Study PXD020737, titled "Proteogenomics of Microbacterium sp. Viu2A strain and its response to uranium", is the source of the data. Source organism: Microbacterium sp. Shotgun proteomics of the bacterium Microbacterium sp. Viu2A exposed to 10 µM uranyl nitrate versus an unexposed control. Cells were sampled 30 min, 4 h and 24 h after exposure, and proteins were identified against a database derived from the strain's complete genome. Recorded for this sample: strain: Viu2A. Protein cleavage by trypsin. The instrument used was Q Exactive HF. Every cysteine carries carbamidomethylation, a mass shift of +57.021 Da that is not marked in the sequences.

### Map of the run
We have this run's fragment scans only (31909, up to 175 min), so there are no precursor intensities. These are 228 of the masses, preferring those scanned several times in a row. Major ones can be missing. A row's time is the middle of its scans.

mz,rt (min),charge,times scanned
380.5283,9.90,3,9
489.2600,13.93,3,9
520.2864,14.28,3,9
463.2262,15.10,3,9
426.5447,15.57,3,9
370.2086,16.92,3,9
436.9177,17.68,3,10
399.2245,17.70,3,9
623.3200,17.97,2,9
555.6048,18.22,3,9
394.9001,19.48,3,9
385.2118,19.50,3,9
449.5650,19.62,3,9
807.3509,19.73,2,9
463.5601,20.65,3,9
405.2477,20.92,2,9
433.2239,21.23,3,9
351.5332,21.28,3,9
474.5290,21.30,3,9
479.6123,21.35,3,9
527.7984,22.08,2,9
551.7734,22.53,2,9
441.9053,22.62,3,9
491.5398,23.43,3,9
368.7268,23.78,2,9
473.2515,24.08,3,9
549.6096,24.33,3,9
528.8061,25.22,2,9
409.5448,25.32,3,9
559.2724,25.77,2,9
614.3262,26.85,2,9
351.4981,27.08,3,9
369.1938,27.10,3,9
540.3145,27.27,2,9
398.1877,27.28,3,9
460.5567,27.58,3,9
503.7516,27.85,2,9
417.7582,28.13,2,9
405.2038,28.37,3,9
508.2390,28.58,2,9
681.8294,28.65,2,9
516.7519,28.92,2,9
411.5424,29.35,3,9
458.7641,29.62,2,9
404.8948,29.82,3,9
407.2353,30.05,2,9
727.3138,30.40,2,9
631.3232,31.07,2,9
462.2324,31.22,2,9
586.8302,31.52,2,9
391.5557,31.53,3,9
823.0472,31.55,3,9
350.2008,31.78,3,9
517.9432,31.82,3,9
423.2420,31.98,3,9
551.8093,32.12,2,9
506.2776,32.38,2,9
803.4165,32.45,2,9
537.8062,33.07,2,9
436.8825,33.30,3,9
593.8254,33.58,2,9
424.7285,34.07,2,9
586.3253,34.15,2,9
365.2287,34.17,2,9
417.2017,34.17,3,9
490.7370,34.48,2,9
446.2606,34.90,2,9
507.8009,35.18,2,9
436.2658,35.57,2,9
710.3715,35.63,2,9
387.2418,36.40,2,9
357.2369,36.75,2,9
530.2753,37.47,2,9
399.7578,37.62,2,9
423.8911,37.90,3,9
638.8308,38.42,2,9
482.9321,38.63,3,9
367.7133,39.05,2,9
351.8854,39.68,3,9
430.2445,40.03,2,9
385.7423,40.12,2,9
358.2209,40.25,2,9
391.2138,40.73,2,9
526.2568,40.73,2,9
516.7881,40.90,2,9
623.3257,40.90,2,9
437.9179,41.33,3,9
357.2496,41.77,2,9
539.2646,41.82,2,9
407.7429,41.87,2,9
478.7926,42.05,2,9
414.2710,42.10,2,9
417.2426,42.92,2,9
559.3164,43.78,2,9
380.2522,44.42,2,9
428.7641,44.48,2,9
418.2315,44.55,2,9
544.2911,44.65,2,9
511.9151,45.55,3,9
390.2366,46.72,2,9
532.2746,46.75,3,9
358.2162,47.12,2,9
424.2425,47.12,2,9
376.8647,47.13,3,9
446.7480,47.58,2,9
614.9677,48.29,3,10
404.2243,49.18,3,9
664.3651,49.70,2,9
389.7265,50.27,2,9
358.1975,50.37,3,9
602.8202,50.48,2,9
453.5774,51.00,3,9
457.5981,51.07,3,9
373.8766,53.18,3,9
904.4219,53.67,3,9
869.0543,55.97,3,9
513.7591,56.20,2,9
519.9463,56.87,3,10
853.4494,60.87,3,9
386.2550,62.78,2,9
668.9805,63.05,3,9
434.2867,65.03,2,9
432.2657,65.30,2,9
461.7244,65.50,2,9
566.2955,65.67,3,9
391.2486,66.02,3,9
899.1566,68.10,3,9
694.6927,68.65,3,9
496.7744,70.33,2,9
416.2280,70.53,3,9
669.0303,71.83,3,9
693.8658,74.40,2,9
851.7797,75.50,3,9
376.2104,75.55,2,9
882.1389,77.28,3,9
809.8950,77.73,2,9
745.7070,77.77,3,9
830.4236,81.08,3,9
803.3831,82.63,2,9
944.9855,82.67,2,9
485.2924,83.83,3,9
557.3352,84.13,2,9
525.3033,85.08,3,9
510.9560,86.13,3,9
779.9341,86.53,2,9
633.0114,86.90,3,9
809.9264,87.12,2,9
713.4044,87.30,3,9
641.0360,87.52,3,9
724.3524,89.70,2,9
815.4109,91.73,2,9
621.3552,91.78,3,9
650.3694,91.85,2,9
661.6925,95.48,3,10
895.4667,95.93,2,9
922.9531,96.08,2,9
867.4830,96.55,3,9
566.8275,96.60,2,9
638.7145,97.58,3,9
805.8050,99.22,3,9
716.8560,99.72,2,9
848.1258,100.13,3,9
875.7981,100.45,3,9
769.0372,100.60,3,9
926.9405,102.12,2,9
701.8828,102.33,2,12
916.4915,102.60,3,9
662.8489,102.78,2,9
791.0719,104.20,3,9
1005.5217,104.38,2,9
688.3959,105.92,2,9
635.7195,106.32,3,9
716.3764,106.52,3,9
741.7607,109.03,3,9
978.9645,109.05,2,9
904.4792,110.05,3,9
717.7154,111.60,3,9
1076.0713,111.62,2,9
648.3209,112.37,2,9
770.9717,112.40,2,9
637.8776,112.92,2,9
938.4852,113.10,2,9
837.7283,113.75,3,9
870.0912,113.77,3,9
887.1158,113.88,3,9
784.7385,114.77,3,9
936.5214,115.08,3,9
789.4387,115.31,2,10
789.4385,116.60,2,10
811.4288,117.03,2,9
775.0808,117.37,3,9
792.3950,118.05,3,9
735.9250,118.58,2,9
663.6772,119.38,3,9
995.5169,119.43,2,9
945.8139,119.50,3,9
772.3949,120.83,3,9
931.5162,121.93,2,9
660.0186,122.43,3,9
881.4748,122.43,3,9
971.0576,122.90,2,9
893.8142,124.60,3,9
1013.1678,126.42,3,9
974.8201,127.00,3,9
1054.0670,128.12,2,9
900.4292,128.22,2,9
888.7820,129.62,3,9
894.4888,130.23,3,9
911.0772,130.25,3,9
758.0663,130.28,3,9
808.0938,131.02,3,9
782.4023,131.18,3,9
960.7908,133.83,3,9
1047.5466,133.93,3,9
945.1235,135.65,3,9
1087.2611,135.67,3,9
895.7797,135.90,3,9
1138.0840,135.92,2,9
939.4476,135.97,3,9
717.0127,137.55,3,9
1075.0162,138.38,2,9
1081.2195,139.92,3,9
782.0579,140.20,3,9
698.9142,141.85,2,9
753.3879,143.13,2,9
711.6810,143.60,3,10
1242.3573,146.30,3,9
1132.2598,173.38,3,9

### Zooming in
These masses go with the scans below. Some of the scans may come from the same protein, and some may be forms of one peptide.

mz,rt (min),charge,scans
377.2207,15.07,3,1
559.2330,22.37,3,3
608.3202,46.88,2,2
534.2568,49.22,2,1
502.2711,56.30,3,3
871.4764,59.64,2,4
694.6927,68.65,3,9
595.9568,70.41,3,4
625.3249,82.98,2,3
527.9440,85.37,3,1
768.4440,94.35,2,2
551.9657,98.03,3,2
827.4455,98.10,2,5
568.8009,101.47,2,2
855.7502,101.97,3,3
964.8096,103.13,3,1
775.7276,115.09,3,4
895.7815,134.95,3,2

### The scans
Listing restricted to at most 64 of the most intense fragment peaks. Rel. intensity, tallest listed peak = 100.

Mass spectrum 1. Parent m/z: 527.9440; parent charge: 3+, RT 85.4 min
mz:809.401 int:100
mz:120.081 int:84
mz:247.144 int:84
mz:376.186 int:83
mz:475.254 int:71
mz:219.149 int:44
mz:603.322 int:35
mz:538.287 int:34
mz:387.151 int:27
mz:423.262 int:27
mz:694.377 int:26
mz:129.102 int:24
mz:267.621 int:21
Best match: FVEVQVADGVDYIK 99%
Protein: Amidohydrolase (DC432_14890, A0A2T7VZK8, Microbacterium testaceum)
Labelled peaks:
- 423.262: y3
- 538.287: y4
- 694.377: y6
- 809.401: y7
- 247.144: b2
- 376.186: b3
- 475.254: b4
- 603.322: b5
- 129.102: y1-H2O
- 219.149: a2
- 387.151: int. DGVD
- 120.081: imm. F

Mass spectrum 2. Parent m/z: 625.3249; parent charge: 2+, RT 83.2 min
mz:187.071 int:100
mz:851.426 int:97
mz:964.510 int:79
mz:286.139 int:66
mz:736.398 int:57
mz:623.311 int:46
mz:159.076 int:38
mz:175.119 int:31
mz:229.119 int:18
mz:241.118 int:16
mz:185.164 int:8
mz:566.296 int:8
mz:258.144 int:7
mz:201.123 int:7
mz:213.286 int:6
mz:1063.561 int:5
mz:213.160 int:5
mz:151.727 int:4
Best match: DAVIDLGYVER 99%
Protein: Fumarate hydratase class II (fumC, A0AAD3X3T4, Microbacterium maritypicum)
Labelled peaks:
- 175.119: y1
- 566.296: y4
- 623.311: y5
- 736.398: y6
- 851.426: y7
- 964.510: y8
- 187.071: b2
- 286.139: b3
- 159.076: a2
- 258.144: a3
- 185.164: int. VI-CO
- 201.123: int. ID-CO
- 213.160: int. VI
- 229.119: int. ID

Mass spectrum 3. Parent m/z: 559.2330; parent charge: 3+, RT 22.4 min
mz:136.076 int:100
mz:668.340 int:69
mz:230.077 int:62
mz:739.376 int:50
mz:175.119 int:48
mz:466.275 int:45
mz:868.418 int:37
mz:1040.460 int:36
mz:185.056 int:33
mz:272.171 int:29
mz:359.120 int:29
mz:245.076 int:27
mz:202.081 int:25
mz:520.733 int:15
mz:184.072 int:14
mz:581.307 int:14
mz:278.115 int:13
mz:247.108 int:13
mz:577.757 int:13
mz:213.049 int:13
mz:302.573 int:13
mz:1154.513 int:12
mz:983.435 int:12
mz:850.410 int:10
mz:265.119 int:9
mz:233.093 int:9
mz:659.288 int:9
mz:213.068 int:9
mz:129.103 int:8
Best match: NDEYNGDEASDYKR 99%
Protein: ABC transporter substrate-binding protein (PWF71_17355, A0AAJ5VB64, Microbacterium maritypicum)
Labelled peaks:
- 175.119: y1
- 466.275: y3
- 581.307: y4
- 668.340: y5
- 739.376: y6
- 868.418: y7
- 983.435: y8
- 1040.460: y9
- 520.733: y9 2+
- 1154.513: y10
- 577.757: y10 2+
- 659.288: y11 2+
- 230.077: b2
- 359.120: b3
- 850.410: y7-H2O
- 213.049: b2-NH3
- 202.081: a2
- 245.076: int. DE
- 278.115: int. YN
- 136.076: imm. Y

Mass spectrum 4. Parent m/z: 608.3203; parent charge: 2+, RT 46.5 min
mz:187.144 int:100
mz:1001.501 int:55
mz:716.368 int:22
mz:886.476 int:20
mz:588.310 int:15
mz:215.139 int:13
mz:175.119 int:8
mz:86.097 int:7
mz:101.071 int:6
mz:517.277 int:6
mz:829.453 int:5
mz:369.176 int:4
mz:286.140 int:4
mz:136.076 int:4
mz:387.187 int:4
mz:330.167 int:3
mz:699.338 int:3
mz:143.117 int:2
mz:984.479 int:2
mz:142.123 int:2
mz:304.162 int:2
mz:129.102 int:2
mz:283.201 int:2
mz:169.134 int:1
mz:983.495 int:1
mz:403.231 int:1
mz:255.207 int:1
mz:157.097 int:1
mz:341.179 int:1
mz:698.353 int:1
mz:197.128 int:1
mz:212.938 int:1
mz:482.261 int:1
Best match: TIDGLQANVER 99%
Protein: Fumarate hydratase class II (fumC, A0AAD3X3T4, Microbacterium maritypicum)
Labelled peaks:
- 175.119: y1
- 304.162: y2
- 403.231: y3
- 517.277: y4
- 588.310: y5
- 716.368: y6
- 829.453: y7
- 886.476: y8
- 1001.501: y9
- 215.139: b2
- 330.167: b3
- 387.187: b4
- 698.353: y6-H2O
- 699.338: y6-NH3
- 983.495: y9-H2O
- 984.479: y9-NH3
- 197.128: b2-H2O
- 369.176: b4-H2O
- 482.261: b5-H2O
- 187.144: a2
- 286.140: int. IDG
- 86.097: imm. L/I
- 101.071: imm. Q

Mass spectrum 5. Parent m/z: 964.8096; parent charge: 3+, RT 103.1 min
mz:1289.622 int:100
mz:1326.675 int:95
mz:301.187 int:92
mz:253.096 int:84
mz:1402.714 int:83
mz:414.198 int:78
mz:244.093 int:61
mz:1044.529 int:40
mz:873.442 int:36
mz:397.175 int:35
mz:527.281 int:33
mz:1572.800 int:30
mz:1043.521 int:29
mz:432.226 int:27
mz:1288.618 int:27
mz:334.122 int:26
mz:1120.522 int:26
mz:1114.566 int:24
Best match: WM(+15.99)GSGPNTGLGELHIPDLQPGSSIMPGK 60%
Protein: Fumarate hydratase class II (fumC, A0AAD3X3T4, Microbacterium maritypicum), if the peptide is right
Labelled peaks:
- 301.187: y3
- 432.226: y4
- 873.442: y9
- 1326.675: y13
- 334.122: b2
Likely co-fragmented peptide: DQLGIISSAPEVEELAEK, charge 2, m/z 964.49; its peaks: b2 244.093, b4 414.198, b5 527.281, y9 1043.521, y10 1114.566, y12 1288.618

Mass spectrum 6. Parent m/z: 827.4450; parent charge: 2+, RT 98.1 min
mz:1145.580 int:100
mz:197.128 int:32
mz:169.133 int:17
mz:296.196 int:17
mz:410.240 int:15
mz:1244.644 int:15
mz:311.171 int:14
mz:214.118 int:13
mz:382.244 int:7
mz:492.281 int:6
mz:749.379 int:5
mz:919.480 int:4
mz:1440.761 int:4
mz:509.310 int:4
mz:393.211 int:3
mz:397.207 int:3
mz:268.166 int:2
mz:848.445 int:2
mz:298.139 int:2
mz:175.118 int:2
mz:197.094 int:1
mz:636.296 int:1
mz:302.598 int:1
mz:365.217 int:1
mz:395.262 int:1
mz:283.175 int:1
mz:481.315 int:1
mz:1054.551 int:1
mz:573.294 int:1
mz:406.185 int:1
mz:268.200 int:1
Best match: VNPVVPEAVLMVCAR 99%
Protein: Fumarate hydratase class II (fumC, A0AAD3X3T4, Microbacterium maritypicum)
Labelled peaks:
- 175.118: y1
- 406.185: y3
- 636.296: y5
- 749.379: y6
- 848.445: y7
- 919.480: y8
- 1145.580: y10
- 573.294: y10 2+
- 1244.644: y11
- 1440.761: y13
- 214.118: b2
- 311.171: b3
- 410.240: b4
- 509.310: b5
- 197.094: b2-NH3
- 393.211: b4-NH3
- 492.281: b5-NH3
- 283.175: a3
- 382.244: a4
- 481.315: a5
- 169.133: int. PV-CO
- 197.128: int. PV
- 296.196: int. PVV
- 298.139: int. PEA
- 397.207: int. VPEA

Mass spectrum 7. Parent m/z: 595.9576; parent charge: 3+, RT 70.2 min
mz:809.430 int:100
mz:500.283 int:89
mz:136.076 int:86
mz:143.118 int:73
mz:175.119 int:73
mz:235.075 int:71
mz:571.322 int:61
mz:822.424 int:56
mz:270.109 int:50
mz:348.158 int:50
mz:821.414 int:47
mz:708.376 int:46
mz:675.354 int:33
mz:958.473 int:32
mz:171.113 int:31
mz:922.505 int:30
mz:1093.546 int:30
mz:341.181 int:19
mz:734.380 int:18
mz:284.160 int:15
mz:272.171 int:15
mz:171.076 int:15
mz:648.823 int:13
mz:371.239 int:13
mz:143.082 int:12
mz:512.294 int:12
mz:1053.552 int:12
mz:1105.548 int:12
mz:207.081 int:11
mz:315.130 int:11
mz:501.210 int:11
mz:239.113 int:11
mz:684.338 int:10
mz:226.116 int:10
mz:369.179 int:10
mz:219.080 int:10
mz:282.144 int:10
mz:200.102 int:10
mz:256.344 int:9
Best match: M(+15.99)SLAAGADMITHAPLDR 99%
Protein: Amidohydrolase (DC432_14890, A0A2T7VZK8, Microbacterium testaceum)
Labelled peaks:
- 175.119: y1
- 500.283: y4
- 571.322: y5
- 708.376: y6
- 809.430: y7
- 922.505: y8
- 1053.552: y9
- 648.823: y12 2+
- 684.338: y13 2+
- 235.075: b2
- 348.158: b3
- 171.076: b2-CH4SO
- 284.160: b3-CH4SO
- 207.081: a2
- 143.082: int. AA
- 200.102: int. AAG
- 239.113: int. TH
- 315.130: int. AGAD
Likely co-fragmented peptide: AVYSMEFHSYAEVPR, charge 3, m/z 595.95; its peaks: b2 171.113, y2 272.171, y3 371.239, y6 734.380, y7 821.414, y8 958.473, y9 1105.548

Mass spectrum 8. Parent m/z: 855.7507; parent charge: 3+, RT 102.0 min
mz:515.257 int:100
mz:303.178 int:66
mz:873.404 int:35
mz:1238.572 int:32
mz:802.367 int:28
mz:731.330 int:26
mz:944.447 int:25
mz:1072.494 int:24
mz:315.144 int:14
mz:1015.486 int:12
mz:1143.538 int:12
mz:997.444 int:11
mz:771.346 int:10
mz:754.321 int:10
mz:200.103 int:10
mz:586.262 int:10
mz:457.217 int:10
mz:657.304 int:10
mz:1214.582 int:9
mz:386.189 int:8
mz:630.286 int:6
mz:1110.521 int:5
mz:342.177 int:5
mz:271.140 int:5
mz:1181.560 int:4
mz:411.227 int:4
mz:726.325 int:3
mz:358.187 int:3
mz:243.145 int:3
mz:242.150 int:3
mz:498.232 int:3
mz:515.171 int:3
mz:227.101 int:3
Best match: AGWAAEANPEIAGIAAGAAAATDPDQR 99%
Protein: ABC transporter substrate-binding protein (PWF71_17355, A0AAJ5VB64, Microbacterium maritypicum)
Labelled peaks:
- 303.178: y2
- 515.257: y4
- 630.286: y5
- 731.330: y6
- 802.367: y7
- 873.404: y8
- 944.447: y9
- 1015.486: y10
- 1072.494: y11
- 1143.538: y12
- 1214.582: y13
- 315.144: b3
- 386.189: b4
- 457.217: b5
- 586.262: b6
- 657.304: b7
- 771.346: b8
- 997.444: b10
- 1110.521: b11
- 1181.560: b12
- 1238.572: b13
- 498.232: y4-NH3
- 754.321: b8-NH3
- 358.187: a4
- 200.103: int. AAG
- 227.101: int. PE
- 242.150: int. IAG
- 271.140: int. AAGA
- 411.227: int. PEIA

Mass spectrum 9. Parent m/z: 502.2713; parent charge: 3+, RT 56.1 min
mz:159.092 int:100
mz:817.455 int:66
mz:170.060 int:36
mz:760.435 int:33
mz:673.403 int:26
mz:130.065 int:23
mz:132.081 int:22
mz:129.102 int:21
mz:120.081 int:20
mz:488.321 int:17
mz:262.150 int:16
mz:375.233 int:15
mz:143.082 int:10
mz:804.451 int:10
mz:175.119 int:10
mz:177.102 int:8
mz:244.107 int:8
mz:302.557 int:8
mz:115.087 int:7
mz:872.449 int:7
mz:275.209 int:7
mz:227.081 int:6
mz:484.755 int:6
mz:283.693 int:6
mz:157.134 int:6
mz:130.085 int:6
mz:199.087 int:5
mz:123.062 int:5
Best match: AVGGATSIVTDTGLSR 45%
Protein: non-reducing end alpha-L-arabinofuranosidase (MTE01_29960, A0A4Y3QPH3, Microbacterium testaceum), if the peptide is right
Labelled peaks:
- 175.119: y1
- 262.150: y2
- 375.233: y3

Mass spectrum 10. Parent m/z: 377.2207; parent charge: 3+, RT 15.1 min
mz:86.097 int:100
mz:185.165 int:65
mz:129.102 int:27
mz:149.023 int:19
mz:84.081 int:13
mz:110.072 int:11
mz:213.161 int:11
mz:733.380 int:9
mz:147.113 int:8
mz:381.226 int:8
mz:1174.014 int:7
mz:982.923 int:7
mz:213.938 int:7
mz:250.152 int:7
Best match: IVLATHNPHK 90%
Protein: dITP/XTP pyrophosphatase (rdgB, A0AAD3ZYR1, Microbacterium maritypicum)
Labelled peaks:
- 147.113: y1
- 381.226: y3
- 733.380: y6
- 213.161: b2
- 129.102: y1-H2O
- 185.165: a2
- 84.081: imm. K-NH3
- 86.097: imm. L/I
- 110.072: imm. H

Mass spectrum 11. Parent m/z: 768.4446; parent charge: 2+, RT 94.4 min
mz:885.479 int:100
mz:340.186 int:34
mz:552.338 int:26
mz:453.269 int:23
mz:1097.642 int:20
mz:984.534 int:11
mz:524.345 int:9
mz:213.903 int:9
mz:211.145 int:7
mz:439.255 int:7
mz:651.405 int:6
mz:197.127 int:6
Best match: VPLELVPIEAATQR 90%
Protein: Transcriptional regulator (F6W70_02555, A0AAD3X316, Microbacterium maritypicum)
Labelled peaks:
- 885.479: y8
- 984.534: y9
- 1097.642: y10
- 197.127: b2
- 439.255: b4
- 552.338: b5
- 651.405: b6
- 524.345: a5
- 211.145: int. PL
- 340.186: int. PLE
- 453.269: int. PLEL

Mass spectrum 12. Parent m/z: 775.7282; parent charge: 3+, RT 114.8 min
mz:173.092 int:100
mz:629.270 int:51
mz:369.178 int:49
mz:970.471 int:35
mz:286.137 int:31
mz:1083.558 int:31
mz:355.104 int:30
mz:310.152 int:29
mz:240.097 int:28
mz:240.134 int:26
Best match: GDLTLEQLDEKLDLLSMTHPG 90%
Protein: Fumarate hydratase class II (fumC, A0AAD3X3T4, Microbacterium maritypicum)
Labelled peaks:
- 173.092: y2
- 310.152: y3
- 629.270: y6
- 970.471: y9
- 1083.558: y10
- 286.137: b3
- 369.178: b4-H2O

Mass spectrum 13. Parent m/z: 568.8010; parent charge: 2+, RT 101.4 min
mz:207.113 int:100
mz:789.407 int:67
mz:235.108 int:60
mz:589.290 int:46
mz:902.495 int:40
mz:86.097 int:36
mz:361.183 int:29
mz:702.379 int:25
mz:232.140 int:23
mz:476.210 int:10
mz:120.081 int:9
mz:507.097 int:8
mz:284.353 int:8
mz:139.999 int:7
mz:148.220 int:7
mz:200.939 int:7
Best match: SFLSILDEGR 99%
Protein: Acyl-CoA dehydrogenase family protein (NMQ05_09255, A0ACD4B1F0, Microbacterium maritypicum)
Labelled peaks:
- 232.140: y2
- 361.183: y3
- 476.210: y4
- 589.290: y5
- 702.379: y6
- 789.407: y7
- 902.495: y8
- 235.108: b2
- 207.113: a2
- 86.097: imm. L/I
- 120.081: imm. F

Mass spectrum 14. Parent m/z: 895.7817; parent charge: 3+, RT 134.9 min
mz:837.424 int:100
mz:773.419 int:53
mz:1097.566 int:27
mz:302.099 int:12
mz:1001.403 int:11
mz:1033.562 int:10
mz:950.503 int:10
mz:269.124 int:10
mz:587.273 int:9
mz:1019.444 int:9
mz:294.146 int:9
Best match: ALDDATAETMLAQGTVFIPTLTMM(+15.99)K 55% or ALDDATAETMLAQGTVFIPTLTM(+15.99)MK 35%
Too few site-determining ions to place the modification firmly.
Protein: Amidohydrolase (DC432_14890, A0A2T7VZK8, Microbacterium testaceum)
Labelled peaks (best match):
- 294.146: y2
- 837.424: y7
- 950.503: y8
- 1097.566: y9
- 587.273: b6
- 1019.444: b10
- 773.419: y7-CH4SO
- 302.099: int. DDA

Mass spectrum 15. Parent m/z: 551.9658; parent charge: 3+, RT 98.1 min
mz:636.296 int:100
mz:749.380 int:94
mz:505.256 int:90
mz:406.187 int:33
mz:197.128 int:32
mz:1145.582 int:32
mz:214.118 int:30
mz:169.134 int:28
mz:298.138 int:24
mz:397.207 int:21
Same neutral mass as scan 6, at another charge and at about the same time. Shared peaks include scan 6's b2, y3, y5, y6 and y10.
Best match: VNPVVPEAVLMVCAR 90%
Protein: Fumarate hydratase class II (fumC, A0AAD3X3T4, Microbacterium maritypicum)
Labelled peaks:
- 406.187: y3
- 505.256: y4
- 636.296: y5
- 749.380: y6
- 1145.582: y10
- 214.118: b2
- 169.134: int. PV-CO
- 197.128: int. PV
- 298.138: int. PEA
- 397.207: int. VPEA

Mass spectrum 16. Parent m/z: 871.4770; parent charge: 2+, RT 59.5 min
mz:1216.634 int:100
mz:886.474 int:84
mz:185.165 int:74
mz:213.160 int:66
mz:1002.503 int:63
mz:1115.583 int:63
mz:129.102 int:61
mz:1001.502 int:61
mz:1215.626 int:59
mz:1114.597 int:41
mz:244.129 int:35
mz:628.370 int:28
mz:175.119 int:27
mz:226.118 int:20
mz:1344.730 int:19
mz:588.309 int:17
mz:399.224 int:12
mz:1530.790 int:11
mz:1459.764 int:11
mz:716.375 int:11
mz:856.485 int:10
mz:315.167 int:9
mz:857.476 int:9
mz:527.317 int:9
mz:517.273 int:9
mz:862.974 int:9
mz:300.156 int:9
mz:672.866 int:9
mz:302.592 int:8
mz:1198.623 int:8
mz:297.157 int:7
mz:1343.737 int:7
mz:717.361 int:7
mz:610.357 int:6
Compared with scan 4, the neutral mass is about 526.31 Da heavier. The peaks in common include that scan's y1, y4, y5, y6, y8 and y9. Moved by the same mass: that scan's b3 to 856.485 (b8 here).
Best match: VLADKTIDGLQANVER 99%
Protein: Fumarate hydratase class II (fumC, A0AAD3X3T4, Microbacterium maritypicum)
Labelled peaks:
- 175.119: y1
- 517.273: y4
- 588.309: y5
- 716.375: y6
- 886.474: y8
- 1001.502: y9
- 1114.597: y10
- 1215.626: y11
- 1343.737: y12
- 213.160: b2
- 399.224: b4
- 527.317: b5
- 628.370: b6
- 856.485: b8
- 1198.623: y11-NH3
- 610.357: b6-H2O
- 185.165: a2
- 862.974: precursor-NH3 2+
- 244.129: int. DK
- 300.156: int. LAD
- 315.167: int. ADK
- 1002.503: y9 isotope

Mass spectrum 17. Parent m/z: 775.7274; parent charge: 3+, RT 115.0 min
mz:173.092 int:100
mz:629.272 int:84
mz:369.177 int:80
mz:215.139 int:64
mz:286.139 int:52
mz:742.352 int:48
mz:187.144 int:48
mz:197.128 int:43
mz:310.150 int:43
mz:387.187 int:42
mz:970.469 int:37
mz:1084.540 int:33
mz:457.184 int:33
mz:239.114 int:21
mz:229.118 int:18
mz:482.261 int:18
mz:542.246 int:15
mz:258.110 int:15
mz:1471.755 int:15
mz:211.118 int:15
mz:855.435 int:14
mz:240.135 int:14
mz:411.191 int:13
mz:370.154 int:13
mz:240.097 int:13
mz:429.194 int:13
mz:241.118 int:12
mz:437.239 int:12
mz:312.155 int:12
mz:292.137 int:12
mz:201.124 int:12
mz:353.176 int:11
The same precursor as scan 12 and at about the same time. Recurring here: scan 12's b3, y2, y3, y6 and y9.
Best match: GDLTLEQLDEKLDLLSMTHPG 99%
Protein: Fumarate hydratase class II (fumC, A0AAD3X3T4, Microbacterium maritypicum)
Labelled peaks:
- 173.092: y2
- 310.150: y3
- 411.191: y4
- 542.246: y5
- 629.272: y6
- 742.352: y7
- 855.435: y8
- 970.469: y9
- 286.139: b3
- 387.187: b4
- 369.177: b4-H2O
- 482.261: b5-H2O
- 187.144: int. LT-CO
- 197.128: int. LT-H2O
- 201.124: int. LS
- 211.118: int. TH-CO
- 215.139: int. LT
- 229.118: int. DL
- 239.114: int. TH
- 240.097: int. EQ-H2O
- 258.110: int. EQ
- 370.154: int. MTH
- 457.184: int. SMTH

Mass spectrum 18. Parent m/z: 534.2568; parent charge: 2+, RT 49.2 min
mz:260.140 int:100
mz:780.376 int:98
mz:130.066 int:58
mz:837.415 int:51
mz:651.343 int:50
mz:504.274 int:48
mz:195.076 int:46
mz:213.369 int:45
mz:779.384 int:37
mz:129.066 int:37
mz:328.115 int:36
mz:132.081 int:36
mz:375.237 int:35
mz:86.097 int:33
Best match: ETDAFEISR 99%
Protein: Amidohydrolase family protein (F6W70_07970, A0AAD3X5D4, Microbacterium maritypicum)
Labelled peaks:
- 375.237: y3
- 504.274: y4
- 651.343: y5
- 837.415: y7
- 328.115: b3-H2O
- 86.097: imm. L/I

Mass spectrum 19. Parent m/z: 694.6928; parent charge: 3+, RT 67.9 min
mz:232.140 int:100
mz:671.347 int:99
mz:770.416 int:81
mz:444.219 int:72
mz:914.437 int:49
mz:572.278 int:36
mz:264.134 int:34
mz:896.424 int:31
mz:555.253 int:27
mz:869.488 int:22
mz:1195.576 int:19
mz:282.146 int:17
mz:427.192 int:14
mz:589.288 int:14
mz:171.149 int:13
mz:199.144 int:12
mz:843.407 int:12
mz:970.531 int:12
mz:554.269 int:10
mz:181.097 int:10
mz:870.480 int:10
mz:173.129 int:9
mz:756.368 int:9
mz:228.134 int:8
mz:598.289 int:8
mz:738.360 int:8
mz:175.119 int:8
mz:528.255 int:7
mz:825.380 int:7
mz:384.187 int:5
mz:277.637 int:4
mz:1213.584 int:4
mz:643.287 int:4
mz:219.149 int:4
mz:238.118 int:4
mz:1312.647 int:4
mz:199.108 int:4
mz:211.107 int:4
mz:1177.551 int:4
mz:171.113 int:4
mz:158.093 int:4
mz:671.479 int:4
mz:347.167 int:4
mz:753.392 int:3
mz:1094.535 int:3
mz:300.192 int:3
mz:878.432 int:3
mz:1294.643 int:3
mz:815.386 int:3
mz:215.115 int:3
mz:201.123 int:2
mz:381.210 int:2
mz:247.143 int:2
Best match: VFDGHSLSAPTTVVVQPDGR 99%
Protein: Amidohydrolase (DC432_14890, A0A2T7VZK8, Microbacterium testaceum)
Labelled peaks:
- 175.119: y1
- 232.140: y2
- 347.167: y3
- 444.219: y4
- 572.278: y5
- 671.347: y6
- 770.416: y7
- 869.488: y8
- 970.531: y9
- 247.143: b2
- 643.287: b6
- 756.368: b7
- 843.407: b8
- 914.437: b9
- 1213.584: b12
- 1312.647: b13
- 158.093: y1-NH3
- 215.115: y2-NH3
- 427.192: y4-NH3
- 554.269: y5-H2O
- 555.253: y5-NH3
- 277.637: y5-H2O 2+
- 753.392: y7-NH3
- 738.360: b7-H2O
- 896.424: b9-H2O
- 1094.535: b11-H2O
- 1195.576: b12-H2O
- 598.289: b12-H2O 2+
- 1294.643: b13-H2O
- 219.149: a2
- 171.113: int. PT-CO
- 171.149: int. VV-CO
- 173.129: int. SL-CO
- 181.097: int. PT-H2O
- 199.108: int. PT
- 199.144: int. VV
- 201.123: int. SL
- 228.134: int. VQ
- 300.192: int. TVV

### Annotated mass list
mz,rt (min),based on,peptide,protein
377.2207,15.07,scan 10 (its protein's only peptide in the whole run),IVLATHNPHK,rdgB (rests on one peptide)
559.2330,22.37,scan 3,NDEYNGDEASDYKR,ABC transporter substrate-binding protein (A0AAJ5VB64)
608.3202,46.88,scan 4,TIDGLQANVER,fumC
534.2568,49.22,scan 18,ETDAFEISR,Amidohydrolase family protein (A0AAD3X5D4)
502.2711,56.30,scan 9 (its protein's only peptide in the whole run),AVGGATSIVTDTGLSR (only a guess),"non-reducing end alpha-L-arabinofuranosidase (A0A4Y3QPH3), if the peptide is right (rests on one peptide)"
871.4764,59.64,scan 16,VLADKTIDGLQANVER,fumC
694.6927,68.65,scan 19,VFDGHSLSAPTTVVVQPDGR,Amidohydrolase (A0A2T7VZK8)
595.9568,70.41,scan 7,M(+15.99)SLAAGADMITHAPLDR,Amidohydrolase (A0A2T7VZK8)
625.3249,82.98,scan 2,DAVIDLGYVER,fumC
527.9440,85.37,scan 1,FVEVQVADGVDYIK,Amidohydrolase (A0A2T7VZK8)
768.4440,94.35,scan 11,VPLELVPIEAATQR,Transcriptional regulator (A0AAD3X316)
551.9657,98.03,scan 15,VNPVVPEAVLMVCAR,fumC
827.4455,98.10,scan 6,VNPVVPEAVLMVCAR,fumC
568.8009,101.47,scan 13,SFLSILDEGR,Acyl-CoA dehydrogenase family protein (A0ACD4B1F0)
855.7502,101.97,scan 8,AGWAAEANPEIAGIAAGAAAATDPDQR,ABC transporter substrate-binding protein (A0AAJ5VB64)
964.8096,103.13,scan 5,WM(+15.99)GSGPNTGLGELHIPDLQPGSSIMPGK (uncertain),"fumC, if the peptide is right"
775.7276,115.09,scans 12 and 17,GDLTLEQLDEKLDLLSMTHPG,fumC
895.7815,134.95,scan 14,ALDDATAETMLAQGTVFIPTLTMM(+15.99)K (site uncertain),Amidohydrolase (A0A2T7VZK8)

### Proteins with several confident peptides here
- Scans 1, 7, 14 and 19: 4 peptides of Amidohydrolase (DC432_14890, A0A2T7VZK8, Microbacterium testaceum). These scans cover residues 19-38, 147-160 and 199-240 of its 388 residues.
- Scans 2, 4, 6, 12, 15, 16 and 17: 5 peptides of Fumarate hydratase class II (fumC, A0AAD3X3T4, Microbacterium maritypicum). These scans cover residues 321-335, 378-393 and 433-464 of its 464 residues. Scan 5 may belong here too.
- Scans 3 and 8: 2 peptides of ABC transporter substrate-binding protein (PWF71_17355, A0AAJ5VB64, Microbacterium maritypicum). These scans cover residues 223-236 and 448-474 of its 527 residues.